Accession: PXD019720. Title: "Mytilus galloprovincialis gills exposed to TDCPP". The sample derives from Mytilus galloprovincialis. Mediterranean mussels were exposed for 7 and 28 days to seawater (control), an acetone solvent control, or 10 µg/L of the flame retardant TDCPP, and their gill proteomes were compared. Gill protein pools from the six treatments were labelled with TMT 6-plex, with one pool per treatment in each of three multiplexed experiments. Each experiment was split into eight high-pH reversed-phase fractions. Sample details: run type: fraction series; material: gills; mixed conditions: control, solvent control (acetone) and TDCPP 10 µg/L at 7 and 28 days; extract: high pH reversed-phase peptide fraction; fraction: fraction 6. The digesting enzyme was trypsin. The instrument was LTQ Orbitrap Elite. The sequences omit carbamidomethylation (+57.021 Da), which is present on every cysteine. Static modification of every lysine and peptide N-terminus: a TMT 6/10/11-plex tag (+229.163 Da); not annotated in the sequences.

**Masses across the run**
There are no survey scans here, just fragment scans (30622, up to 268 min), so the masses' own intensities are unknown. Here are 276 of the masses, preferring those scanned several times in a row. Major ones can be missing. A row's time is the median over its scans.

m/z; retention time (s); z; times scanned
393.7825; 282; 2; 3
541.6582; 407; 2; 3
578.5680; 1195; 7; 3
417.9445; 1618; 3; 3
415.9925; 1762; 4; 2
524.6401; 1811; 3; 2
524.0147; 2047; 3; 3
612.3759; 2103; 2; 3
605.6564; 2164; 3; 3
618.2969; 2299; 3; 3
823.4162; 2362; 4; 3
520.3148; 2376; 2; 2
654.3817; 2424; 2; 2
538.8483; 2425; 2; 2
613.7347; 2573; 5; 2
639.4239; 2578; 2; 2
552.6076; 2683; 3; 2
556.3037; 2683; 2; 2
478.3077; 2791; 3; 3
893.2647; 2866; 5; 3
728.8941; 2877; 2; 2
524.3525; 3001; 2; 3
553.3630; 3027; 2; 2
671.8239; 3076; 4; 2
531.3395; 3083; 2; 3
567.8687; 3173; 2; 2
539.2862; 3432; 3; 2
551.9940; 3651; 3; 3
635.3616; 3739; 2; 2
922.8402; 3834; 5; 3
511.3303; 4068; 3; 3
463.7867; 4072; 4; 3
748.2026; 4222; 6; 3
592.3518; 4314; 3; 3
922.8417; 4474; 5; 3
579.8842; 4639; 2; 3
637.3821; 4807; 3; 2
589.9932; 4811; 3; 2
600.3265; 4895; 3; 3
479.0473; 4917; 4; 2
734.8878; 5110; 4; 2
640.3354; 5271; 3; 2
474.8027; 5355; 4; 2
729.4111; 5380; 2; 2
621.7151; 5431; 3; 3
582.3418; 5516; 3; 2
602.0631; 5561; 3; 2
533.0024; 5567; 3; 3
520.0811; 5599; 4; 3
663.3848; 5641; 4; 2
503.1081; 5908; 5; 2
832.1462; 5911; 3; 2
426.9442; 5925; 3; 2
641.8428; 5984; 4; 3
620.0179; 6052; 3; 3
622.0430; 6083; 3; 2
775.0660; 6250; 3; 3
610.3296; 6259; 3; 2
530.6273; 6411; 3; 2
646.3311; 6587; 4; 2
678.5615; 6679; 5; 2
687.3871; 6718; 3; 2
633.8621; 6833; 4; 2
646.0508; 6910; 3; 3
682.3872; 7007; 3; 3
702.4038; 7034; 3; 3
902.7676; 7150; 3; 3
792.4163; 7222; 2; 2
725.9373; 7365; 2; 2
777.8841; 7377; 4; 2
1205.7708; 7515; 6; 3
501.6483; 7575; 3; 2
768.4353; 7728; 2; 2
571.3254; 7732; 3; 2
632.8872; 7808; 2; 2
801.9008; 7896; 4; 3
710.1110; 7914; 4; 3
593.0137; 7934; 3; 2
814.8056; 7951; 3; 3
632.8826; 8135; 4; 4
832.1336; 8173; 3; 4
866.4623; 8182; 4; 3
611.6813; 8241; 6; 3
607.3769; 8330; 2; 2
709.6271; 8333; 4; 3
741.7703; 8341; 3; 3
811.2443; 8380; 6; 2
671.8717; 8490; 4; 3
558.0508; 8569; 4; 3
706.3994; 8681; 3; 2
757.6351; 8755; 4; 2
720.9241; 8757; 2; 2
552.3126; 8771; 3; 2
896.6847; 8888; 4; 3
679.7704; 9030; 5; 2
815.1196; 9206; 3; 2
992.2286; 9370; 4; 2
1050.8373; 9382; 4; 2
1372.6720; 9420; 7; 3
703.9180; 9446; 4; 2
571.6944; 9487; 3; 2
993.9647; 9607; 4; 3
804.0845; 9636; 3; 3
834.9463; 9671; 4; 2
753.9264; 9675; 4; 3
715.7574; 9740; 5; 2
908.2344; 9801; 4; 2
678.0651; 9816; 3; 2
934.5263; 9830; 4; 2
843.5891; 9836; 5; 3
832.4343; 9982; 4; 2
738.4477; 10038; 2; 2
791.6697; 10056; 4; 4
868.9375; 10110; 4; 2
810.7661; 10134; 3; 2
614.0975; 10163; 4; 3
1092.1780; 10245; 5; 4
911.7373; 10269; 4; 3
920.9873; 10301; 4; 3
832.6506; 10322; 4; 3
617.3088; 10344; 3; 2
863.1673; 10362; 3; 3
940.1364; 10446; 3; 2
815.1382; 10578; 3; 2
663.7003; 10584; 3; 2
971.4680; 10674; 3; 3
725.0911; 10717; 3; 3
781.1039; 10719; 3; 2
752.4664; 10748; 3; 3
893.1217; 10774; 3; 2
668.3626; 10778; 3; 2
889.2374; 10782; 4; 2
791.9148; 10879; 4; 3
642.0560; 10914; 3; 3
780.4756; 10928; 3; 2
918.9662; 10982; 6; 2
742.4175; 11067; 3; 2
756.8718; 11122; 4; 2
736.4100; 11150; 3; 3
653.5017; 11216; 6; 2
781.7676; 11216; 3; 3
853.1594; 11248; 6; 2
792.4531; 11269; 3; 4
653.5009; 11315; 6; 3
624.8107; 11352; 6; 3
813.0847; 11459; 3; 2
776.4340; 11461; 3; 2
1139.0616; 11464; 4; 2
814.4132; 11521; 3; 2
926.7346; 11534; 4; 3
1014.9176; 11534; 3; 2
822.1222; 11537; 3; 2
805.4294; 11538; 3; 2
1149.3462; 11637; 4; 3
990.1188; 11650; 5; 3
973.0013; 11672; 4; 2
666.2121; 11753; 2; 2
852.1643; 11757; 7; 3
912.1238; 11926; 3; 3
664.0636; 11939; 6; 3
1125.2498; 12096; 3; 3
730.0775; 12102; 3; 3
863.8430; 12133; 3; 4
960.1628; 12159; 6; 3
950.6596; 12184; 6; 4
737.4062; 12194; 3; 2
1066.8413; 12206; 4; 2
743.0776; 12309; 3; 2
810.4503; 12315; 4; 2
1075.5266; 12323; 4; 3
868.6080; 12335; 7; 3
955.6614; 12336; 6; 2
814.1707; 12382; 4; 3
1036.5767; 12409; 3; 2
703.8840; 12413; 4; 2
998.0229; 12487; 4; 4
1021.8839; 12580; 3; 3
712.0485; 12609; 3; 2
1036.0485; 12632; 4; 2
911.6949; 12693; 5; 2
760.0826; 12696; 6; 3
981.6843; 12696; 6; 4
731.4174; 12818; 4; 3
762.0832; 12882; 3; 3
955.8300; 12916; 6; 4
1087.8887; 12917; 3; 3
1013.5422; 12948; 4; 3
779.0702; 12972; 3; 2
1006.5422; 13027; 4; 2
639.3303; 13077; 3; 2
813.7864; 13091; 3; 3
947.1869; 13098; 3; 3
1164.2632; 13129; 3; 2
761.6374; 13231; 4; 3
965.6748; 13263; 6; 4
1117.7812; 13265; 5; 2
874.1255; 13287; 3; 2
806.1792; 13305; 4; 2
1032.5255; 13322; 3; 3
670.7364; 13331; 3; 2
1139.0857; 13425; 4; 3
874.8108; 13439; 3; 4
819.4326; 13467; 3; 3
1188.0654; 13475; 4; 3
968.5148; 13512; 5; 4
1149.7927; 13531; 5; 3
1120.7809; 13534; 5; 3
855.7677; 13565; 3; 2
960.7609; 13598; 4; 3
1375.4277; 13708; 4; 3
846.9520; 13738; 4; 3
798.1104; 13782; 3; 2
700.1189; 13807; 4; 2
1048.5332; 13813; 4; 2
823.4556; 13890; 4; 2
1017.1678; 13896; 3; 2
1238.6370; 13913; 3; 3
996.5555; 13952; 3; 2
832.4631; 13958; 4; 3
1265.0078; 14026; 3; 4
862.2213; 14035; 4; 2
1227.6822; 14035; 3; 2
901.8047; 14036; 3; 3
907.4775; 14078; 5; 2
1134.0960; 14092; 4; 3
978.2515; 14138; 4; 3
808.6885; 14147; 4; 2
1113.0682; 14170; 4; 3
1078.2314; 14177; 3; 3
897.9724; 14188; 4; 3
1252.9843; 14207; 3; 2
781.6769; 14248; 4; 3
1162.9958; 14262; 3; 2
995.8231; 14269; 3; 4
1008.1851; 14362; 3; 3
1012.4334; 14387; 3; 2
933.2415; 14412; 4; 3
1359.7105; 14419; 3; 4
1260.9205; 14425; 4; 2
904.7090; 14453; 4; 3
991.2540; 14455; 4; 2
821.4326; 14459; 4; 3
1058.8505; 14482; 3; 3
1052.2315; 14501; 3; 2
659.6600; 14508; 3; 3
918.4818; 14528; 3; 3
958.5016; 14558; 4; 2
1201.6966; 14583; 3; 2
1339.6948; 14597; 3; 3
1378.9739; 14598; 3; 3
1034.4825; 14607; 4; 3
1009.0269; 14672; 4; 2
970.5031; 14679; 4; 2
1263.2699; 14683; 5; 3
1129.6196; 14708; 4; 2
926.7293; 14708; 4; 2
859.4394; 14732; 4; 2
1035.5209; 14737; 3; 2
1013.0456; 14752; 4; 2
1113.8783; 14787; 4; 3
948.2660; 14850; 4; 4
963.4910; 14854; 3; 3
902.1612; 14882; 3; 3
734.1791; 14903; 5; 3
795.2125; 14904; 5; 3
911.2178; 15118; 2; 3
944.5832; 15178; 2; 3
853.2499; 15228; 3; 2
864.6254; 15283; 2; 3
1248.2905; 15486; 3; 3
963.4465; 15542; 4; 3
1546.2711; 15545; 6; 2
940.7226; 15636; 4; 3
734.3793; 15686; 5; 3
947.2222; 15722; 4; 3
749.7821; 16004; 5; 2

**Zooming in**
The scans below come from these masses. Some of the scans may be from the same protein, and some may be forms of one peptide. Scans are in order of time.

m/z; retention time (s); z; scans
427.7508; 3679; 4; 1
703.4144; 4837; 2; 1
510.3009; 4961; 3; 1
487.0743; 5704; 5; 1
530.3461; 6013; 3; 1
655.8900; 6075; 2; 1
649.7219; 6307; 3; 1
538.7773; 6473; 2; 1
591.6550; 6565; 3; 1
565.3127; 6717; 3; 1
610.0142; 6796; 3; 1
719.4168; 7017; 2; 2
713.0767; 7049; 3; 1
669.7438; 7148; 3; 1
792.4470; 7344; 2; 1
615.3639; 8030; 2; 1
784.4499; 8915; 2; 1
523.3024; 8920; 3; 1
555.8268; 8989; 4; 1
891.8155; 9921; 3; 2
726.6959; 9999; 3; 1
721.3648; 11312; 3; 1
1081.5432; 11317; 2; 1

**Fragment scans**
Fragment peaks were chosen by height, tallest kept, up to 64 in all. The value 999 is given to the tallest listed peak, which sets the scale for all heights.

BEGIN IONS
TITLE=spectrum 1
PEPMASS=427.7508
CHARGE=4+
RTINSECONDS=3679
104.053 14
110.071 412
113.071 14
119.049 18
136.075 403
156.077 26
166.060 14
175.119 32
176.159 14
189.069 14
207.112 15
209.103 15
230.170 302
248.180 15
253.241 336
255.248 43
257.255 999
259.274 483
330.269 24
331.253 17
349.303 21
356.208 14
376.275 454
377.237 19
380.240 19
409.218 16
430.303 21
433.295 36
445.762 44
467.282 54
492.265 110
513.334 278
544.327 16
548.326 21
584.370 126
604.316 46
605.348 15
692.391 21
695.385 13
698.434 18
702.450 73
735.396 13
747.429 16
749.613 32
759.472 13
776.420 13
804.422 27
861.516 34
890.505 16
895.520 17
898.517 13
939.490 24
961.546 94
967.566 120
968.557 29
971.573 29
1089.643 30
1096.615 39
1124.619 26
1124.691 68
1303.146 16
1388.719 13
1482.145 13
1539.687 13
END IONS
Annotation: 104.053: imm. M, 110.071: imm. H, 136.075: imm. Y, 230.170: tag ion, 376.275: y1, 380.240: b3²⁺, 445.762: b4²⁺, 513.334: y2, 584.370: y3, 702.450: b2, 747.429: y4, 759.472: b3, 890.505: b4, 961.546: b5, 1096.615: a6, 1124.619: b6
Assignment: KN(deam)GMAYAHK
Confidence: confident
Runners-up: -
Protein: Actin-modulator (MGAL_10B092197A, A0A8B6E885)

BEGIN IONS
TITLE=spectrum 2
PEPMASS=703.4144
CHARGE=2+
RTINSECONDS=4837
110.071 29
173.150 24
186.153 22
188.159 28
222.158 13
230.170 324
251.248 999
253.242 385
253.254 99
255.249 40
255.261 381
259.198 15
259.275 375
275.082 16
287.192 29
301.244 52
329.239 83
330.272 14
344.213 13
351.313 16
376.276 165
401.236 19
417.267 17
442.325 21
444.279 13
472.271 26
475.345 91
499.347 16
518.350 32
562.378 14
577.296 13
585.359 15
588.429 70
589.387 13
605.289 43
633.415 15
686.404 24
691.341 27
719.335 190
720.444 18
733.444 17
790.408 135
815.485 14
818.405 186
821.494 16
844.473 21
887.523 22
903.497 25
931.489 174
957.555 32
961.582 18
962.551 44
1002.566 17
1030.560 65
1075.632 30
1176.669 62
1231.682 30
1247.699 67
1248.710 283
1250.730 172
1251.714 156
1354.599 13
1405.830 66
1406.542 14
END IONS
Annotation: 230.170: tag ion, 259.198: a1, 287.192: b1, 344.213: b2, 376.276: y1, 417.267: a3, 475.345: y2, 577.296: a4, 588.429: y3, 605.289: b4, 691.341: a5, 719.335: b5, 790.408: a6, 818.405: b6, 903.497: a7, 931.489: b7, 1002.566: a8, 1030.560: b8, 1405.830: precursor
Assignment: GGTCNVIVK
Confidence: confident
Runners-up: -
Protein: Hydrocephalus-inducing protein (MGAL_10B001157, A0A8B6GDL3)

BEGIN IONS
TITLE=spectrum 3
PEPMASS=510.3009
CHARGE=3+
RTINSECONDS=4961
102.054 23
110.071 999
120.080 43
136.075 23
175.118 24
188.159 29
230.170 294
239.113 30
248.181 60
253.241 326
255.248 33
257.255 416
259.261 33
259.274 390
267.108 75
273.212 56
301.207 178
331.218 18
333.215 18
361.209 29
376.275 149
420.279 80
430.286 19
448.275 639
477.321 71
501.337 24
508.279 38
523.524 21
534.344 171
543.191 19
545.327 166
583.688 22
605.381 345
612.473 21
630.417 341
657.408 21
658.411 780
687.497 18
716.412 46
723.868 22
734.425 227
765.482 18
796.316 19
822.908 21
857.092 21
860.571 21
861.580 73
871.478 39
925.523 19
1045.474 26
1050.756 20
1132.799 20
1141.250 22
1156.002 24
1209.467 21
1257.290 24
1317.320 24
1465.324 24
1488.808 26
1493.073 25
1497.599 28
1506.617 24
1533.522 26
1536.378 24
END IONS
Annotation: 102.054: imm. E, 110.071: imm. H, 120.080: imm. F, 230.170: tag ion, 239.113: internal HE-CO, 267.108: internal HE, 273.212: a1, 301.207: b1, 361.209: y8³⁺, 376.275: y1, 420.279: a2, 448.275: b2, 477.321: y2, 534.344: y3, 545.327: b3, 605.381: y4, 630.417: a4, 658.411: b4, 716.412: y5-H2O, 734.425: y5, 871.478: y6
Assignment: AFPLHEAGTK
Confidence: confident
Runners-up: -
Protein: Echinoderm microtubule-associated protein-like 6 (MGAL_10B049191, A0A8B6BJR3)

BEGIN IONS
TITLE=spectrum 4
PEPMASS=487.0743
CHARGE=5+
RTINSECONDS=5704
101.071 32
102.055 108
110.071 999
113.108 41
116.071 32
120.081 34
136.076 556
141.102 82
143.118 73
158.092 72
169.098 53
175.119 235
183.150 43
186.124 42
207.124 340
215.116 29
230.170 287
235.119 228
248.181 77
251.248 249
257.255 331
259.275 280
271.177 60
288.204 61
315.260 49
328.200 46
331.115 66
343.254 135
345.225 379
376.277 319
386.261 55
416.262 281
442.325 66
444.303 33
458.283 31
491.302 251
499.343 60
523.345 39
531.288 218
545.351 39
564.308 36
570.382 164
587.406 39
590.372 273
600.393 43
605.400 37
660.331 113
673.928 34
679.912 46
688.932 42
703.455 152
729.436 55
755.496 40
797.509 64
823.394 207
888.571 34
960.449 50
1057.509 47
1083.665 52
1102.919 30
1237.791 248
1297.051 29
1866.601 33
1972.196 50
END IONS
Annotation: 102.055: imm. E, 110.071: imm. H, 136.076: imm. Y, 158.092: y1-NH3, 175.119: y1, 207.124: internal HP-CO, 230.170: tag ion, 235.119: internal HP, 271.177: y2-NH3, 288.204: y2, 315.260: a1, 328.200: y3-NH3, 343.254: b1, 345.225: y3, 416.262: y4, 444.303: b2, 491.302: b11³⁺, 531.288: y5, 545.351: b3, 660.331: y6, 797.509: b5-NH3, 823.394: y7, 960.449: y8, 1057.509: y9, 1237.791: b9
Assignment: LTTLRPIVNHPHYEDAGLR
Confidence: confident
Runners-up: -
Protein: Uncharacterized protein (MGAL_10B077432, A0A8B6EHV2)

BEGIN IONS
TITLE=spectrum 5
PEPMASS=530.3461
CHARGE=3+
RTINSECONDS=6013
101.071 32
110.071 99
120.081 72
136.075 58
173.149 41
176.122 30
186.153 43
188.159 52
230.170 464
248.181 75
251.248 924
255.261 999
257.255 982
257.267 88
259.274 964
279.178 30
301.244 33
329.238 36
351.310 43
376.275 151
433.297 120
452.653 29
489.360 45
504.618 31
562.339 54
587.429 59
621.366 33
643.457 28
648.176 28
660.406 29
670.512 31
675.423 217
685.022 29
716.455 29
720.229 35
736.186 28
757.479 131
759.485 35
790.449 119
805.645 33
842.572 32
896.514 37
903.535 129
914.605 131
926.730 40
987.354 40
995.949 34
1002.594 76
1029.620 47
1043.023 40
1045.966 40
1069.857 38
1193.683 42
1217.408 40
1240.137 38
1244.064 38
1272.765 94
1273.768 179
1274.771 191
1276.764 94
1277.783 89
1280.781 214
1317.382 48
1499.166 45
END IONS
Annotation: 230.170: tag ion, 376.275: y1, 433.297: y2, 562.339: y3, 587.429: b1, 675.423: y4, 790.449: y5, 903.535: y6, 914.605: b4, 1002.594: y7
Assignment: KVIDLEGK
Confidence: possible
Runners-up: KVLDLEGK (unlikely)
The sequence fits with Ile and with Leu.
Protein: Lissencephaly-1 homolog (MGAL_10B066324, A0A8B6GU85)

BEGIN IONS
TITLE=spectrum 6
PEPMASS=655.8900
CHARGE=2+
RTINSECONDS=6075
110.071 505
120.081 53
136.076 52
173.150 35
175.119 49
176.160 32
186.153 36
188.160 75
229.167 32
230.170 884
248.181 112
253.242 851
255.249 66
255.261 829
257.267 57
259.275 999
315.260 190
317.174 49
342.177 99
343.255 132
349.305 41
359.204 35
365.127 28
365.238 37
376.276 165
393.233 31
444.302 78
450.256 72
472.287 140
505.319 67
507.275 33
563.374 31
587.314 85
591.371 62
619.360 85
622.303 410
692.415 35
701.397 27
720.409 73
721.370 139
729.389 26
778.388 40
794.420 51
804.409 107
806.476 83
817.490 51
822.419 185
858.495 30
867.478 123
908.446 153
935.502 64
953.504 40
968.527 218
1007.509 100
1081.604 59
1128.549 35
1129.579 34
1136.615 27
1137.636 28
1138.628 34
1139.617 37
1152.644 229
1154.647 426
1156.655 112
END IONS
Annotation: 120.081: imm. F, 230.170: tag ion, 315.260: a1, 343.255: b1, 376.276: y1, 444.302: b2, 505.319: y2, 563.374: a3, 591.371: b3, 619.360: y3, 692.415: b4, 720.409: y4, 867.478: y5, 935.502: b6, 968.527: y6
Assignment: ITFTNEK
Confidence: confident
Runners-up: -
Protein: Hydrocephalus-inducing protein (MGAL_10B001157, A0A8B6GDL3)

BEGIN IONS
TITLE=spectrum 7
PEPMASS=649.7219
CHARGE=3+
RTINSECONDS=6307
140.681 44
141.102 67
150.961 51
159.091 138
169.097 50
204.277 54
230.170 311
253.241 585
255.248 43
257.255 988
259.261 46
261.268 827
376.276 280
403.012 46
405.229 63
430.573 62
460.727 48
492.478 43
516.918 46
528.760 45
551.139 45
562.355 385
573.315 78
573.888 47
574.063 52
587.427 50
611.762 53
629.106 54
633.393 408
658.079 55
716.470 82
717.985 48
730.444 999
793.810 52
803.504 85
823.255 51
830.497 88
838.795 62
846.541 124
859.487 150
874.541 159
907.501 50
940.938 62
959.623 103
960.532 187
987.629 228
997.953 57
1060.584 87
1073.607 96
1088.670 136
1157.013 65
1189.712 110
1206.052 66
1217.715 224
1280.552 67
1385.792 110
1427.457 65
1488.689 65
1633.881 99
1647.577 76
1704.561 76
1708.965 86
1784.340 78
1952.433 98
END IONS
Annotation: 141.102: internal PA-CO, 159.091: imm. W, 169.097: internal PA, 230.170: tag ion, 376.276: y1, 562.355: y2, 587.427: b1, 633.393: y3, 716.470: b2, 730.444: y4, 803.504: b3, 846.541: a4, 859.487: y5, 874.541: b4, 959.623: a5, 960.532: y6, 987.629: b5, 1073.607: y7, 1088.670: b6, 1189.712: a7, 1217.715: b7, 1385.792: b9
Assignment: KESALTEPAWK
Confidence: confident
Runners-up: -
Protein: Actin-modulator (MGAL_10B092197A, A0A8B6E885)

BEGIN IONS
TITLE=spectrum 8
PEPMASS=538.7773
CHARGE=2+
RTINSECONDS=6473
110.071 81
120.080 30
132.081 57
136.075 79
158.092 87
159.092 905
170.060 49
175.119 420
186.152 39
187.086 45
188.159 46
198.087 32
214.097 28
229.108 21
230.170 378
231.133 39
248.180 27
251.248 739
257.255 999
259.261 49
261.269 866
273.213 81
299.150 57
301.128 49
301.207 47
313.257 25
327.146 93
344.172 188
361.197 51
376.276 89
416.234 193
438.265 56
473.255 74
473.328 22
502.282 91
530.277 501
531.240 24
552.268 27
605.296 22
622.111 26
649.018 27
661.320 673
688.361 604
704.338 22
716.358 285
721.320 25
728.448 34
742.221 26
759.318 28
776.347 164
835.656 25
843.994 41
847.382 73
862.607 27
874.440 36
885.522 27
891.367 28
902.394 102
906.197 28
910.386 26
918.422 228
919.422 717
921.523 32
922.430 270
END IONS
Annotation: 158.092: y1-NH3, 159.092: imm. W, 175.119: y1, 230.170: tag ion, 273.213: a1, 301.128: internal GGW, 301.207: b1, 344.172: y2-NH3, 361.197: y2, 416.234: b2, 473.255: b3, 502.282: a4, 530.277: b4, 661.320: y5, 688.361: a5, 716.358: b5, 759.318: y6-NH3, 776.347: y6
Assignment: ADGGWWR
Confidence: confident
Runners-up: -
Protein: Phosphoinositide phospholipase C (MGAL_10B076916, A0A8B6EKP0)

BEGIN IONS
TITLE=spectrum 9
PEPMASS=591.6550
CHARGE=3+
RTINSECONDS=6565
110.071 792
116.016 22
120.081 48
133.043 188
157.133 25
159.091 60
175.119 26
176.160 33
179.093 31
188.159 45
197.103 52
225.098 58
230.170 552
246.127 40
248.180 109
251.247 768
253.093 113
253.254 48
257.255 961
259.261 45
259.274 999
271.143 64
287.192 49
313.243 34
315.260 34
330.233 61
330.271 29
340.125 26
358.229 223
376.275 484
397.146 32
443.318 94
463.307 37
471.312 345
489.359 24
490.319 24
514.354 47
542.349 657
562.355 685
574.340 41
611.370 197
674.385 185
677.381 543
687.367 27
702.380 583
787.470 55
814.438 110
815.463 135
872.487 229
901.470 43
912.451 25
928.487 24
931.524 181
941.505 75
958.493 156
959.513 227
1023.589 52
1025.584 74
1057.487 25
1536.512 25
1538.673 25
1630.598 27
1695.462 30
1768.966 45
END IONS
Annotation: 110.071: imm. H, 133.043: imm. C(cam), 159.091: imm. W, 197.103: internal SH-CO, 225.098: internal SH, 230.170: tag ion, 253.093: internal HD, 287.192: b1, 330.233: a2, 340.125: internal SHD, 358.229: b2, 376.275: y1, 397.146: internal GSHD, 443.318: a3, 471.312: b3, 514.354: a4, 542.349: b4, 562.355: y2, 674.385: a5, 677.381: y3, 702.380: b5, 787.470: a6, 814.438: y4, 815.463: b6, 872.487: b7, 901.470: y5, 931.524: a8, 941.505: b8-H2O, 958.493: y6, 959.513: b8
Assignment: GAIACLGSHDWK
Confidence: confident
Runners-up: -
Protein: Defective in cullin neddylation protein (MGAL_10B043066, A0A8B6DIW9)

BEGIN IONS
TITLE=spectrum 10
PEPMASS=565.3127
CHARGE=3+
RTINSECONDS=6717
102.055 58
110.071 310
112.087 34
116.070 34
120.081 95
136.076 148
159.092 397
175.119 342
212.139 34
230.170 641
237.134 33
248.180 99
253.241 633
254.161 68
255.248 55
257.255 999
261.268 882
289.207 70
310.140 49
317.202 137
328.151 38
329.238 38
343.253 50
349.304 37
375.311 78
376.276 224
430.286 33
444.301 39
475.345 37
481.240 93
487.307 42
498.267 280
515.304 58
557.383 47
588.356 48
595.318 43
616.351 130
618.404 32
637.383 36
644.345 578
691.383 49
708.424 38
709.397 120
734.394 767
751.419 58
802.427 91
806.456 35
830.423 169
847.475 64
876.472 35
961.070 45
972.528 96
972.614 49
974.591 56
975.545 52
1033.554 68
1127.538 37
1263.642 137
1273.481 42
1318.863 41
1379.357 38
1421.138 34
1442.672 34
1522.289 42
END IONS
Annotation: 102.055: imm. E, 112.087: imm. R-NH3, 159.092: imm. W, 175.119: y1, 230.170: tag ion, 289.207: a1, 310.140: internal PTE-H2O, 317.202: b1, 328.151: internal PTE, 481.240: y4-NH3, 487.307: a3, 498.267: y4, 515.304: b3, 616.351: a4, 644.345: b4, 734.394: y6-NH3, 751.419: y6, 802.427: a5, 830.423: b5, 847.475: y7-NH3, 1033.554: y8-NH3, 1263.642: y10-NH3
Assignment: SPTEWIPRPPER
Confidence: confident
Runners-up: -
Protein: Lissencephaly-1 homolog (MGAL_10B066324, A0A8B6GU85)

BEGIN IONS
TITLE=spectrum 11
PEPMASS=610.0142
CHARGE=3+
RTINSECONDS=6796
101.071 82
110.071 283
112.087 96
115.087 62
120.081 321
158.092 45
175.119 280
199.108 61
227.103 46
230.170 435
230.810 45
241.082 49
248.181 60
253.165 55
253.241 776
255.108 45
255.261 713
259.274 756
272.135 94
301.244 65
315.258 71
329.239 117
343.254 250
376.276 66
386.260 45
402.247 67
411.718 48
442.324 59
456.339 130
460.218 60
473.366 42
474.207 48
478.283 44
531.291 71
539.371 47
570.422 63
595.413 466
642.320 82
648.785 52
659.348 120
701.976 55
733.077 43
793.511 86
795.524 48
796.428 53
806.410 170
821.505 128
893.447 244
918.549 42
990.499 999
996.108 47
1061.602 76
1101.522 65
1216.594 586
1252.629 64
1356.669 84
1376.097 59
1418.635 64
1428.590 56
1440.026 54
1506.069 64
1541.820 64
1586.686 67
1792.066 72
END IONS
Annotation: 101.071: imm. Q, 112.087: imm. R-NH3, 120.081: imm. F, 158.092: y1-NH3, 175.119: y1, 199.108: internal PE-CO, 227.103: internal PE, 230.170: tag ion, 272.135: y2-NH3, 315.258: a1, 343.254: b1, 402.247: y3, 456.339: b2, 460.218: internal PSFQ, 531.291: y4, 595.413: b3-NH3, 642.320: y5-NH3, 659.348: y5, 806.410: y6, 821.505: b5-NH3, 893.447: y7, 990.499: y8, 1101.522: y9-H2O, 1216.594: y10
Assignment: LLRPEPSFQELNR
Confidence: confident
Runners-up: -
Protein: non-specific serine/threonine protein kinase (MGAL_10B024898, A0A8B6HK51)

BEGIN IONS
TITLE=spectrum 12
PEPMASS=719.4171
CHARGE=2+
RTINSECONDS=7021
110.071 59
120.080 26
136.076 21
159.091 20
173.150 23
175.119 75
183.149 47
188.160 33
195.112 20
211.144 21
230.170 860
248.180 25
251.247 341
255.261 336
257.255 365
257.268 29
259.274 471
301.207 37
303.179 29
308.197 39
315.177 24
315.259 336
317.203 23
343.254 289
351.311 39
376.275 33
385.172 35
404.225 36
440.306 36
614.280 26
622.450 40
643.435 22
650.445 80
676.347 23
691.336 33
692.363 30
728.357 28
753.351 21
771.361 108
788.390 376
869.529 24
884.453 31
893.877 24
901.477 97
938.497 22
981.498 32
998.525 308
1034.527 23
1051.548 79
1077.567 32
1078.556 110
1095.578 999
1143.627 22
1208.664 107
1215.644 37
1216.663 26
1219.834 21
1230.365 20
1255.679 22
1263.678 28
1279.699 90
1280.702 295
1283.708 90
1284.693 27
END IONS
Annotation: 175.119: y1, 183.149: internal PL-CO, 195.112: internal PP, 211.144: internal PL, 230.170: tag ion, 303.179: y2, 308.197: internal PPL, 315.259: a1, 343.254: b1, 385.172: internal PGTE, 404.225: y3, 440.306: b2, 614.280: internal PGTETQ, 622.450: a4, 650.445: b4, 691.336: y6, 771.361: y7-NH3, 788.390: y7, 884.453: y8-NH3, 901.477: y8, 981.498: y9-NH3, 998.525: y9, 1077.567: y10-H2O, 1078.556: y10-NH3, 1095.578: y10
Assignment: LPPLPGTETQR
Confidence: confident
Runners-up: -
Protein: DNA endonuclease RBBP8 (MGAL_10B029839, A0A8B6EYW9)

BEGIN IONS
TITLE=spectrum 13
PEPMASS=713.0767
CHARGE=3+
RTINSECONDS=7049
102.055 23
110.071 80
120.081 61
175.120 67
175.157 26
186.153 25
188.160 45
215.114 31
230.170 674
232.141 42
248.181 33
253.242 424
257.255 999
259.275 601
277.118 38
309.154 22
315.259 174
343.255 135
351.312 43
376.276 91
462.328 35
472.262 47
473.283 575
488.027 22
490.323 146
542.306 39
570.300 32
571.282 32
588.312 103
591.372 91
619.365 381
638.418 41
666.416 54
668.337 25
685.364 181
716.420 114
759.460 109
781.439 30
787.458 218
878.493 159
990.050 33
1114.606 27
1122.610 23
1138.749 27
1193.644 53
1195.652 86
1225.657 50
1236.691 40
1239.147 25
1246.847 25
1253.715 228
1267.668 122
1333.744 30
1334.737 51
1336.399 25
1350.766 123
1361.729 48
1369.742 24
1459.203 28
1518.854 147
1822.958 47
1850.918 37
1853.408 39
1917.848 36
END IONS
Annotation: 102.055: imm. E, 120.081: imm. F, 175.120: y1, 215.114: y2-NH3, 230.170: tag ion, 232.141: y2, 277.118: internal FE, 309.154: internal PPN, 315.259: a1, 343.255: b1, 462.328: a2, 473.283: y5, 490.323: b2, 571.282: y6-NH3, 588.312: y6, 591.372: a3, 619.365: b3, 666.416: internal PPNK, 668.337: y7-NH3, 685.364: y7, 716.420: b4, 759.460: a5, 781.439: internal PNKPN(deam), 787.458: b5, 878.493: internal PPNKPN(deam), 1236.691: y10-NH3, 1253.715: y10, 1333.744: y11-NH3, 1350.766: y11, 1518.854: y13
Assignment: IFEPAPPNKPN(deam)GAIGR
Confidence: confident
Runners-up: -
Protein: RNA helicase (MGAL_10B046676, A0A8B6EDS8)

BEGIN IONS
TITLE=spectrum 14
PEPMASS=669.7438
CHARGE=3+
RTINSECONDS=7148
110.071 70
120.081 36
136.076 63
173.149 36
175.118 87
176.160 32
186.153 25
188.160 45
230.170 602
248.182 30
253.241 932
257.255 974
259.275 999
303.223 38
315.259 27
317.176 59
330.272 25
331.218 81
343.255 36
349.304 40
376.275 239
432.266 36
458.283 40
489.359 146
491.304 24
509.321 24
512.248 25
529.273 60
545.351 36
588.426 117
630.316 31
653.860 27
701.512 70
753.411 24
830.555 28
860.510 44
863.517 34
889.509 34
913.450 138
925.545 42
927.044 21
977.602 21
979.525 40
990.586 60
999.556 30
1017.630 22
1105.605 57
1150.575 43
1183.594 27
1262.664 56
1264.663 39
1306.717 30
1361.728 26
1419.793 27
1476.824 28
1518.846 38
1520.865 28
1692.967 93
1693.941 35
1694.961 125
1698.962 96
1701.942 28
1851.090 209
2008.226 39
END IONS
Annotation: 230.170: tag ion, 303.223: a1, 331.218: b1, 376.275: y1, 432.266: b2, 489.359: y2, 509.321: b5²⁺, 545.351: b3, 588.426: y3, 653.860: b7²⁺, 701.512: y4, 830.555: y5, 990.586: y6, 1017.630: b5, 1105.605: y7, 1306.717: b7, 1419.793: b8, 1518.846: b9
Assignment: TTLKDCELVLK
Confidence: confident
Runners-up: -
Protein: Hydrocephalus-inducing protein (MGAL_10B001157, A0A8B6GDL3)
Likely also present: LDKYNPWTPQER (3+), giving 175.118: y1, 458.283: b2, 529.273: y4, 630.316: y5, 913.450: y7, 1476.824: b8, 1701.942: b10

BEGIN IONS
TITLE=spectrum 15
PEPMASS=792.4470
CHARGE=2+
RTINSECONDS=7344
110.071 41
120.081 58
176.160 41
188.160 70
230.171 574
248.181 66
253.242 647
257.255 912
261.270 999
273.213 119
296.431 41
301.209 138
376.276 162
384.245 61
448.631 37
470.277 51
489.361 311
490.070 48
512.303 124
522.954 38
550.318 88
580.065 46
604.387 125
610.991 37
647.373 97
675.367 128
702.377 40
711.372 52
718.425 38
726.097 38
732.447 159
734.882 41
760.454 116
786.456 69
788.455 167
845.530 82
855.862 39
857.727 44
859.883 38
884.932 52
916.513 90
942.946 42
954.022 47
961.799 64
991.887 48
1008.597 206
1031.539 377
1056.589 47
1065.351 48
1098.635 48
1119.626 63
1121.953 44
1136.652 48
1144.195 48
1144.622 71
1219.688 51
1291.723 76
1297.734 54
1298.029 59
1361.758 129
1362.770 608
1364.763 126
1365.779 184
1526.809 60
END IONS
Annotation: 230.171: tag ion, 273.213: a1, 301.209: b1, 376.276: y1, 384.245: b2-CH4SO, 489.361: y2, 512.303: b3-CH4SO, 604.387: y3, 675.367: b4-CH4SO, 732.447: y4, 760.454: precursor-CH4SO²⁺, 788.455: b5-CH4SO, 845.530: y5, 916.513: b6-CH4SO, 1008.597: y6, 1031.539: b7-CH4SO, 1119.626: y7-NH3, 1136.652: y7, 1144.622: b8-CH4SO, 1219.688: y8-CH4SO
Assignment: AM(ox)QYLQDLK
Confidence: confident
Runners-up: -
Protein: Actin-modulator (MGAL_10B092197A, A0A8B6E885)

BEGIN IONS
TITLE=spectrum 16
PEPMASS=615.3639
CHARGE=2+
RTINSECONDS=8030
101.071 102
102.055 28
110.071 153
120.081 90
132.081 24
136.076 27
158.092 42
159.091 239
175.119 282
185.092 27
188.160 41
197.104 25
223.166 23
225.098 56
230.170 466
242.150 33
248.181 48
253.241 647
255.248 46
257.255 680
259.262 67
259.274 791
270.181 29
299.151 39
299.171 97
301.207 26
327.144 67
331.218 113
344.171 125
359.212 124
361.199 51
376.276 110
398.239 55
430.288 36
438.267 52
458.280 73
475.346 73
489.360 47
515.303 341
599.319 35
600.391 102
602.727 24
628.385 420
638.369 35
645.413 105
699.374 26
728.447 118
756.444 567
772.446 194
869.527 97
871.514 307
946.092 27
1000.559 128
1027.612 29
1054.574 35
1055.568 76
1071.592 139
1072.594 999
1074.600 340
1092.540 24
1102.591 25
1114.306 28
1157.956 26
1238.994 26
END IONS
Annotation: 101.071: imm. Q, 102.055: imm. E, 158.092: y1-NH3, 159.091: imm. W, 175.119: y1, 230.170: tag ion, 270.181: internal VGL, 299.171: internal GLQ, 331.218: a1, 344.171: y2-NH3, 359.212: b1, 361.199: y2, 398.239: internal VGLQ, 430.288: a2, 458.280: b2, 515.303: b3, 600.391: a4, 628.385: b4, 728.447: a5, 756.444: b5, 772.446: y6, 869.527: b6, 871.514: y7
Assignment: EVGLQIWR
Confidence: confident
Runners-up: -
Protein: Actin-modulator (MGAL_10B092197A, A0A8B6E885)

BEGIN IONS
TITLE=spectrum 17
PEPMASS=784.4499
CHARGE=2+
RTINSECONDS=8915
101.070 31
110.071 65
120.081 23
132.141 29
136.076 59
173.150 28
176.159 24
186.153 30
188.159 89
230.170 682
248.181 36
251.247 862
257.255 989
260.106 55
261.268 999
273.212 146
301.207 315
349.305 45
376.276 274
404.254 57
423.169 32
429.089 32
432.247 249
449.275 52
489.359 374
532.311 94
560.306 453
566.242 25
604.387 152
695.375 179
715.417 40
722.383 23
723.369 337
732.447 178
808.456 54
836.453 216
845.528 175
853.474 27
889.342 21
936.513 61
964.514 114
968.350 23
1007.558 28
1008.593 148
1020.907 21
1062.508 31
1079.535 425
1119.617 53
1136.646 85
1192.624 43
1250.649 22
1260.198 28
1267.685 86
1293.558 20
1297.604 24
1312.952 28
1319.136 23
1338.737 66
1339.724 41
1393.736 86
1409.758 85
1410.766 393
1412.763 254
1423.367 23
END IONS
Relative to scan 15, the neutral mass is about 15.99 Da lighter. Recurring here: that scan's b1, y1, y2, y3, y4, y5, y6 and y7.
Annotation: 101.070: imm. Q, 136.076: imm. Y, 230.170: tag ion, 260.106: internal MQ, 273.212: a1, 301.207: b1, 376.276: y1, 404.254: a2, 423.169: internal MQY, 432.247: b2, 489.359: y2, 532.311: a3, 560.306: b3, 604.387: y3, 695.375: a4, 715.417: y4-NH3, 723.369: b4, 732.447: y4, 808.456: a5, 836.453: b5, 845.528: y5, 936.513: a6, 964.514: b6, 1008.593: y6, 1062.508: b7-NH3, 1079.535: b7, 1119.617: y7-NH3, 1136.646: y7, 1192.624: b8, 1267.685: y8
Assignment: AMQYLQDLK
Confidence: confident
Runners-up: -
Protein: Actin-modulator (MGAL_10B092197A, A0A8B6E885)

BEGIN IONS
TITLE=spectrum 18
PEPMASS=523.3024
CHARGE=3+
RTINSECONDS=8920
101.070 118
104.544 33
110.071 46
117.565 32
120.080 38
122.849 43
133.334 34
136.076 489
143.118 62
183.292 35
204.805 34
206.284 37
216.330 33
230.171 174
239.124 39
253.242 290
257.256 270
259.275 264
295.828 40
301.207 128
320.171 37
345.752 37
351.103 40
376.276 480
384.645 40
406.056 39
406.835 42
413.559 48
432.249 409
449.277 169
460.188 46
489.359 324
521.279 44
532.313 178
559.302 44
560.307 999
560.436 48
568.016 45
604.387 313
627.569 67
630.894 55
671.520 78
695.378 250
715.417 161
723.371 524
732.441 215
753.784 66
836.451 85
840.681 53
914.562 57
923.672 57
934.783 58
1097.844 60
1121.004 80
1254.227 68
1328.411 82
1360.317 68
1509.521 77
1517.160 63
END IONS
The same neutral mass as scan 17, at another charge and at about the same time. The peaks in common include scan 17's b2, b3, b4, b5, y1, y2, y3 and y4.
Annotation: 101.070: imm. Q, 136.076: imm. Y, 230.171: tag ion, 301.207: b1, 376.276: y1, 432.249: b2, 489.359: y2, 532.313: a3, 560.307: b3, 604.387: y3, 695.378: a4, 715.417: y4-NH3, 723.371: b4, 732.441: y4, 836.451: b5
Assignment: AMQYLQDLK
Confidence: confident
Runners-up: -
Protein: Actin-modulator (MGAL_10B092197A, A0A8B6E885)

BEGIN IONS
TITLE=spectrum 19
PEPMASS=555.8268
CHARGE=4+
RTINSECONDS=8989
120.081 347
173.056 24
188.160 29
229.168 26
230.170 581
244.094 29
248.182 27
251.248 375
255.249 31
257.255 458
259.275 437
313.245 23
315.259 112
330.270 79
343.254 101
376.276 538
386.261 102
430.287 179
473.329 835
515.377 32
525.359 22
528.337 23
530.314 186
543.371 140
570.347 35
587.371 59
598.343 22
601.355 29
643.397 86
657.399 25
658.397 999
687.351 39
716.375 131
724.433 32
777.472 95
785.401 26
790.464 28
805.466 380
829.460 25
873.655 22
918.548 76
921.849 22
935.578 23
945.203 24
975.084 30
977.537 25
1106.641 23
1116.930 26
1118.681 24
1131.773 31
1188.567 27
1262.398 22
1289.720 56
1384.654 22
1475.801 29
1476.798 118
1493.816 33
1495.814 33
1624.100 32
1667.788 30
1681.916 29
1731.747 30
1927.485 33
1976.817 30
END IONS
Annotation: 120.081: imm. F, 173.056: internal GD, 230.170: tag ion, 244.094: internal GDA, 315.259: a1, 343.254: b1, 376.276: y1, 430.287: b2, 473.329: y2, 515.377: a3, 525.359: b3-H2O, 530.314: internal KGD, 543.371: b3, 570.347: y3-NH3, 587.371: y3, 601.355: internal KGDA, 643.397: internal IKGD, 658.397: b4, 724.433: b9²⁺, 777.472: a5, 805.466: b5, 918.548: b6
Assignment: ISLDFIKGDADNPK
Confidence: confident
Runners-up: -
Protein: DNA endonuclease RBBP8 (MGAL_10B029839, A0A8B6EYW9)

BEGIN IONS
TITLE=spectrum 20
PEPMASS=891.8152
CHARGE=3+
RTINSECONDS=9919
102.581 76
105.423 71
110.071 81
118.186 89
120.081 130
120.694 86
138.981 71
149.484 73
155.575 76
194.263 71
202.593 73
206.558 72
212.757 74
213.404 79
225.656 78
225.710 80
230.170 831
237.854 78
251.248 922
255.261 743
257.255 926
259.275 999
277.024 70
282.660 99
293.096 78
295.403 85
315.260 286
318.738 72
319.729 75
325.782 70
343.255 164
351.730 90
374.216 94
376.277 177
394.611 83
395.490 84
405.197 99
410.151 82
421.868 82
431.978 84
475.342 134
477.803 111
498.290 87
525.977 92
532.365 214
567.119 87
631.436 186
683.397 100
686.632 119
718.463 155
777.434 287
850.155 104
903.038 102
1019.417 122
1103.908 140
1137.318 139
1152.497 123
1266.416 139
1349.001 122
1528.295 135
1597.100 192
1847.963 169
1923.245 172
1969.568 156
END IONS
Annotation: 120.081: imm. F, 230.170: tag ion, 315.260: a1, 343.255: b1, 376.277: y1, 475.342: y2, 532.365: y3, 631.436: y4, 718.463: y5, 777.434: b5
Assignment: IFSAEFRPDSDSQFVSVGVK
Confidence: probable
Runners-up: -
Protein: Echinoderm microtubule-associated protein-like 6 (MGAL_10B049191, A0A8B6BJR3)

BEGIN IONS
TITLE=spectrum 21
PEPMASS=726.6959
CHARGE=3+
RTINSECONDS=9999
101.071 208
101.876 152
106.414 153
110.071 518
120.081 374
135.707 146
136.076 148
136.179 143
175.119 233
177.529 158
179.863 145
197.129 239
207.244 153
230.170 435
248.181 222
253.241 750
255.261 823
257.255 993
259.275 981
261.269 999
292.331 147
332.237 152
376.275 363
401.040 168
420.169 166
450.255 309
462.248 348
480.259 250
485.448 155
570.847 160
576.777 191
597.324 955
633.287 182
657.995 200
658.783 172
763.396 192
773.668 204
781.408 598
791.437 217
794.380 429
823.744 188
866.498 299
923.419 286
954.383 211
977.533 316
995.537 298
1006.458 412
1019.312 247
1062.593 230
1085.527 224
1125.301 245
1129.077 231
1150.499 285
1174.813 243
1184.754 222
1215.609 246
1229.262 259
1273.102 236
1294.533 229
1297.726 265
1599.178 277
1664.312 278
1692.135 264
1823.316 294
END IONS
Annotation: 120.081: imm. F, 136.076: imm. Y, 175.119: y1, 230.170: tag ion, 450.255: b2, 462.248: y4-H2O, 480.259: y4, 597.324: b3, 763.396: b5-H2O, 781.408: b5, 794.380: y8, 923.419: y9, 977.533: b7-H2O, 995.537: b7, 1006.458: y10-CH4SO
Assignment: GYFPSITLM(ox)EGGAETGFR
Confidence: probable
Runners-up: -
Protein: Actin-modulator (MGAL_10B092197A, A0A8B6E885)

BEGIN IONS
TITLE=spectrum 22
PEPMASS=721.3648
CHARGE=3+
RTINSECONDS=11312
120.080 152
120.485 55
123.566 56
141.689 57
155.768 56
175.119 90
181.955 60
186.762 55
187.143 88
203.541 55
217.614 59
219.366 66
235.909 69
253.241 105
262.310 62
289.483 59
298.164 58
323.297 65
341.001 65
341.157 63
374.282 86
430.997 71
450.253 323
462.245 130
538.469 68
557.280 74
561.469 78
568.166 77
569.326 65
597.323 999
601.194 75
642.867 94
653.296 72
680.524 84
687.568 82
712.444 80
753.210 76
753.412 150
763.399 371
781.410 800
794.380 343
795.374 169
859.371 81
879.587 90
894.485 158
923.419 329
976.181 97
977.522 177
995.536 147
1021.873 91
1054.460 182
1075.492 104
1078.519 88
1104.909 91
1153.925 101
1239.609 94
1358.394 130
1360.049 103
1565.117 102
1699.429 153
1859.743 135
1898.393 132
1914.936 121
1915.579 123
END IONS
Relative to scan 21, this peptide measures about 15.99 Da lighter. Shared peaks include that scan's b2, b3, b5, b7, y1, y8 and y9.
Annotation: 120.080: imm. F, 175.119: y1, 450.253: b2, 462.245: y4-H2O, 569.326: a3, 597.323: b3, 753.412: a5, 763.399: b5-H2O, 781.410: b5, 794.380: y8, 894.485: b6, 923.419: y9, 977.522: b7-H2O, 995.536: b7, 1054.460: y10
Assignment: GYFPSITLMEGGAETGFR
Confidence: confident
Runners-up: -
Protein: Actin-modulator (MGAL_10B092197A, A0A8B6E885)

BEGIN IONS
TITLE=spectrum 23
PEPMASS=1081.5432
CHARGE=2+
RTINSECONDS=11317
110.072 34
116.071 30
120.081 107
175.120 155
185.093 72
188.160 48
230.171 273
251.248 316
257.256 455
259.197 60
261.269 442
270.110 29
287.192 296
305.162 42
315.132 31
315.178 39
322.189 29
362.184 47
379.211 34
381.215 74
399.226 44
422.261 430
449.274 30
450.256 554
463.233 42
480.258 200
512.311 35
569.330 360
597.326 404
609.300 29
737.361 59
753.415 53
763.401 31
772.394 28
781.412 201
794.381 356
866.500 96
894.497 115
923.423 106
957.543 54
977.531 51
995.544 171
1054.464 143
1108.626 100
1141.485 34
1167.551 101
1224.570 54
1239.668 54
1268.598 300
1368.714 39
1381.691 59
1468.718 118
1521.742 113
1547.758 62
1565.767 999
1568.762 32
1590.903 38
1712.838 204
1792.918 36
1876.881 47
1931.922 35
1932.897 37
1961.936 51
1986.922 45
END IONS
Same neutral mass as scan 22, at another charge and at about the same time. The peaks in common include that scan's b3, b5, b6, b7, y1, y8, y9 and y10.
Annotation: 120.081: imm. F, 175.120: y1, 185.093: internal PS, 230.171: tag ion, 259.197: a1, 287.192: b1, 305.162: y2-NH3, 315.132: internal EGGA, 322.189: y2, 362.184: y3-NH3, 379.211: y3, 399.226: internal PSIT, 422.261: a2, 450.256: b2, 463.233: y4-NH3, 480.258: y4, 512.311: internal PSITL, 569.330: a3, 597.326: b3, 609.300: y5, 737.361: y7, 753.415: a5, 763.401: b5-H2O, 781.412: b5, 794.381: y8, 866.500: a6, 894.497: b6, 923.423: y9, 977.531: b7-H2O, 995.544: b7, 1054.464: y10, 1108.626: b8, 1167.551: y11, 1239.668: b9, 1268.598: y12, 1368.714: b10, 1381.691: y13, 1468.718: y14, 1547.758: y15-H2O, 1565.767: y15, 1712.838: y16
Assignment: GYFPSITLMEGGAETGFR
Confidence: confident
Runners-up: -
Protein: Actin-modulator (MGAL_10B092197A, A0A8B6E885)

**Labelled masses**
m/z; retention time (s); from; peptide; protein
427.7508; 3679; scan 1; KN(deam)GMAYAHK; Actin-modulator (A0A8B6E885)
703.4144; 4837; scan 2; GGTCNVIVK; Hydrocephalus-inducing protein (A0A8B6GDL3)
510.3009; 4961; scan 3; AFPLHEAGTK; Echinoderm microtubule-associated protein-like 6 (A0A8B6BJR3)
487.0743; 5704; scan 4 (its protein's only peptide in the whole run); LTTLRPIVNHPHYEDAGLR; Uncharacterized protein (A0A8B6EHV2) (rests on one peptide)
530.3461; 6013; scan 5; KVIDLEGK (I or L uncertain); Lissencephaly-1 homolog (A0A8B6GU85)
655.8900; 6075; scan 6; ITFTNEK; Hydrocephalus-inducing protein (A0A8B6GDL3)
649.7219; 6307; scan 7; KESALTEPAWK; Actin-modulator (A0A8B6E885)
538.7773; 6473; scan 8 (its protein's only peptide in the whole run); ADGGWWR; Phosphoinositide phospholipase C (A0A8B6EKP0) (rests on one peptide)
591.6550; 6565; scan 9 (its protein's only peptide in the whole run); GAIACLGSHDWK; Defective in cullin neddylation protein (A0A8B6DIW9) (rests on one peptide)
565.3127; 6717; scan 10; SPTEWIPRPPER; Lissencephaly-1 homolog (A0A8B6GU85)
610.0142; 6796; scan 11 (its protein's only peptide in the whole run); LLRPEPSFQELNR; non-specific serine/threonine protein kinase (A0A8B6HK51) (rests on one peptide)
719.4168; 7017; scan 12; LPPLPGTETQR; DNA endonuclease RBBP8 (A0A8B6EYW9)
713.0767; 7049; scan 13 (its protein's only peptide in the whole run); IFEPAPPNKPN(deam)GAIGR; RNA helicase (A0A8B6EDS8) (rests on one peptide)
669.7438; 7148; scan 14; TTLKDCELVLK; Hydrocephalus-inducing protein (A0A8B6GDL3)
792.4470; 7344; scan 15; AM(ox)QYLQDLK; Actin-modulator (A0A8B6E885)
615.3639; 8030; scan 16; EVGLQIWR; Actin-modulator (A0A8B6E885)
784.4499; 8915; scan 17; AMQYLQDLK; Actin-modulator (A0A8B6E885)
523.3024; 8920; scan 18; AMQYLQDLK; Actin-modulator (A0A8B6E885)
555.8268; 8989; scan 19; ISLDFIKGDADNPK; DNA endonuclease RBBP8 (A0A8B6EYW9)
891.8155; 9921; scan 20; IFSAEFRPDSDSQFVSVGVK; Echinoderm microtubule-associated protein-like 6 (A0A8B6BJR3)
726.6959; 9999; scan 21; GYFPSITLM(ox)EGGAETGFR; Actin-modulator (A0A8B6E885)
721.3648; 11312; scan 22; GYFPSITLMEGGAETGFR; Actin-modulator (A0A8B6E885)
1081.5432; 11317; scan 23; GYFPSITLMEGGAETGFR; Actin-modulator (A0A8B6E885)

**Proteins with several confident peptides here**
- Scans 1, 7, 15, 16, 17, 18, 21, 22 and 23: 5 peptides of Actin-modulator (MGAL_10B092197A, A0A8B6E885). These scans cover residues 30-40, 45-52, 140-157, 220-228 and 330-338 of its 368 residues.
- Scans 2, 6 and 14: 3 peptides of Hydrocephalus-inducing protein (MGAL_10B001157, A0A8B6GDL3). These scans cover residues 1463-1473, 1664-1672 and 1992-1998 of its 2305 residues.
- Scans 3 and 20: 2 peptides of Echinoderm microtubule-associated protein-like 6 (MGAL_10B049191, A0A8B6BJR3). These scans cover residues 1368-1387 and 1500-1509 of its 1720 residues.
- Scans 5 and 10: 2 peptides of Lissencephaly-1 homolog (MGAL_10B066324, A0A8B6GU85). These scans cover residues 62-69 and 88-99 of its 412 residues.
- Scans 12 and 19: 2 peptides of DNA endonuclease RBBP8 (MGAL_10B029839, A0A8B6EYW9). These scans cover residues 180-193 and 210-220 of its 1150 residues.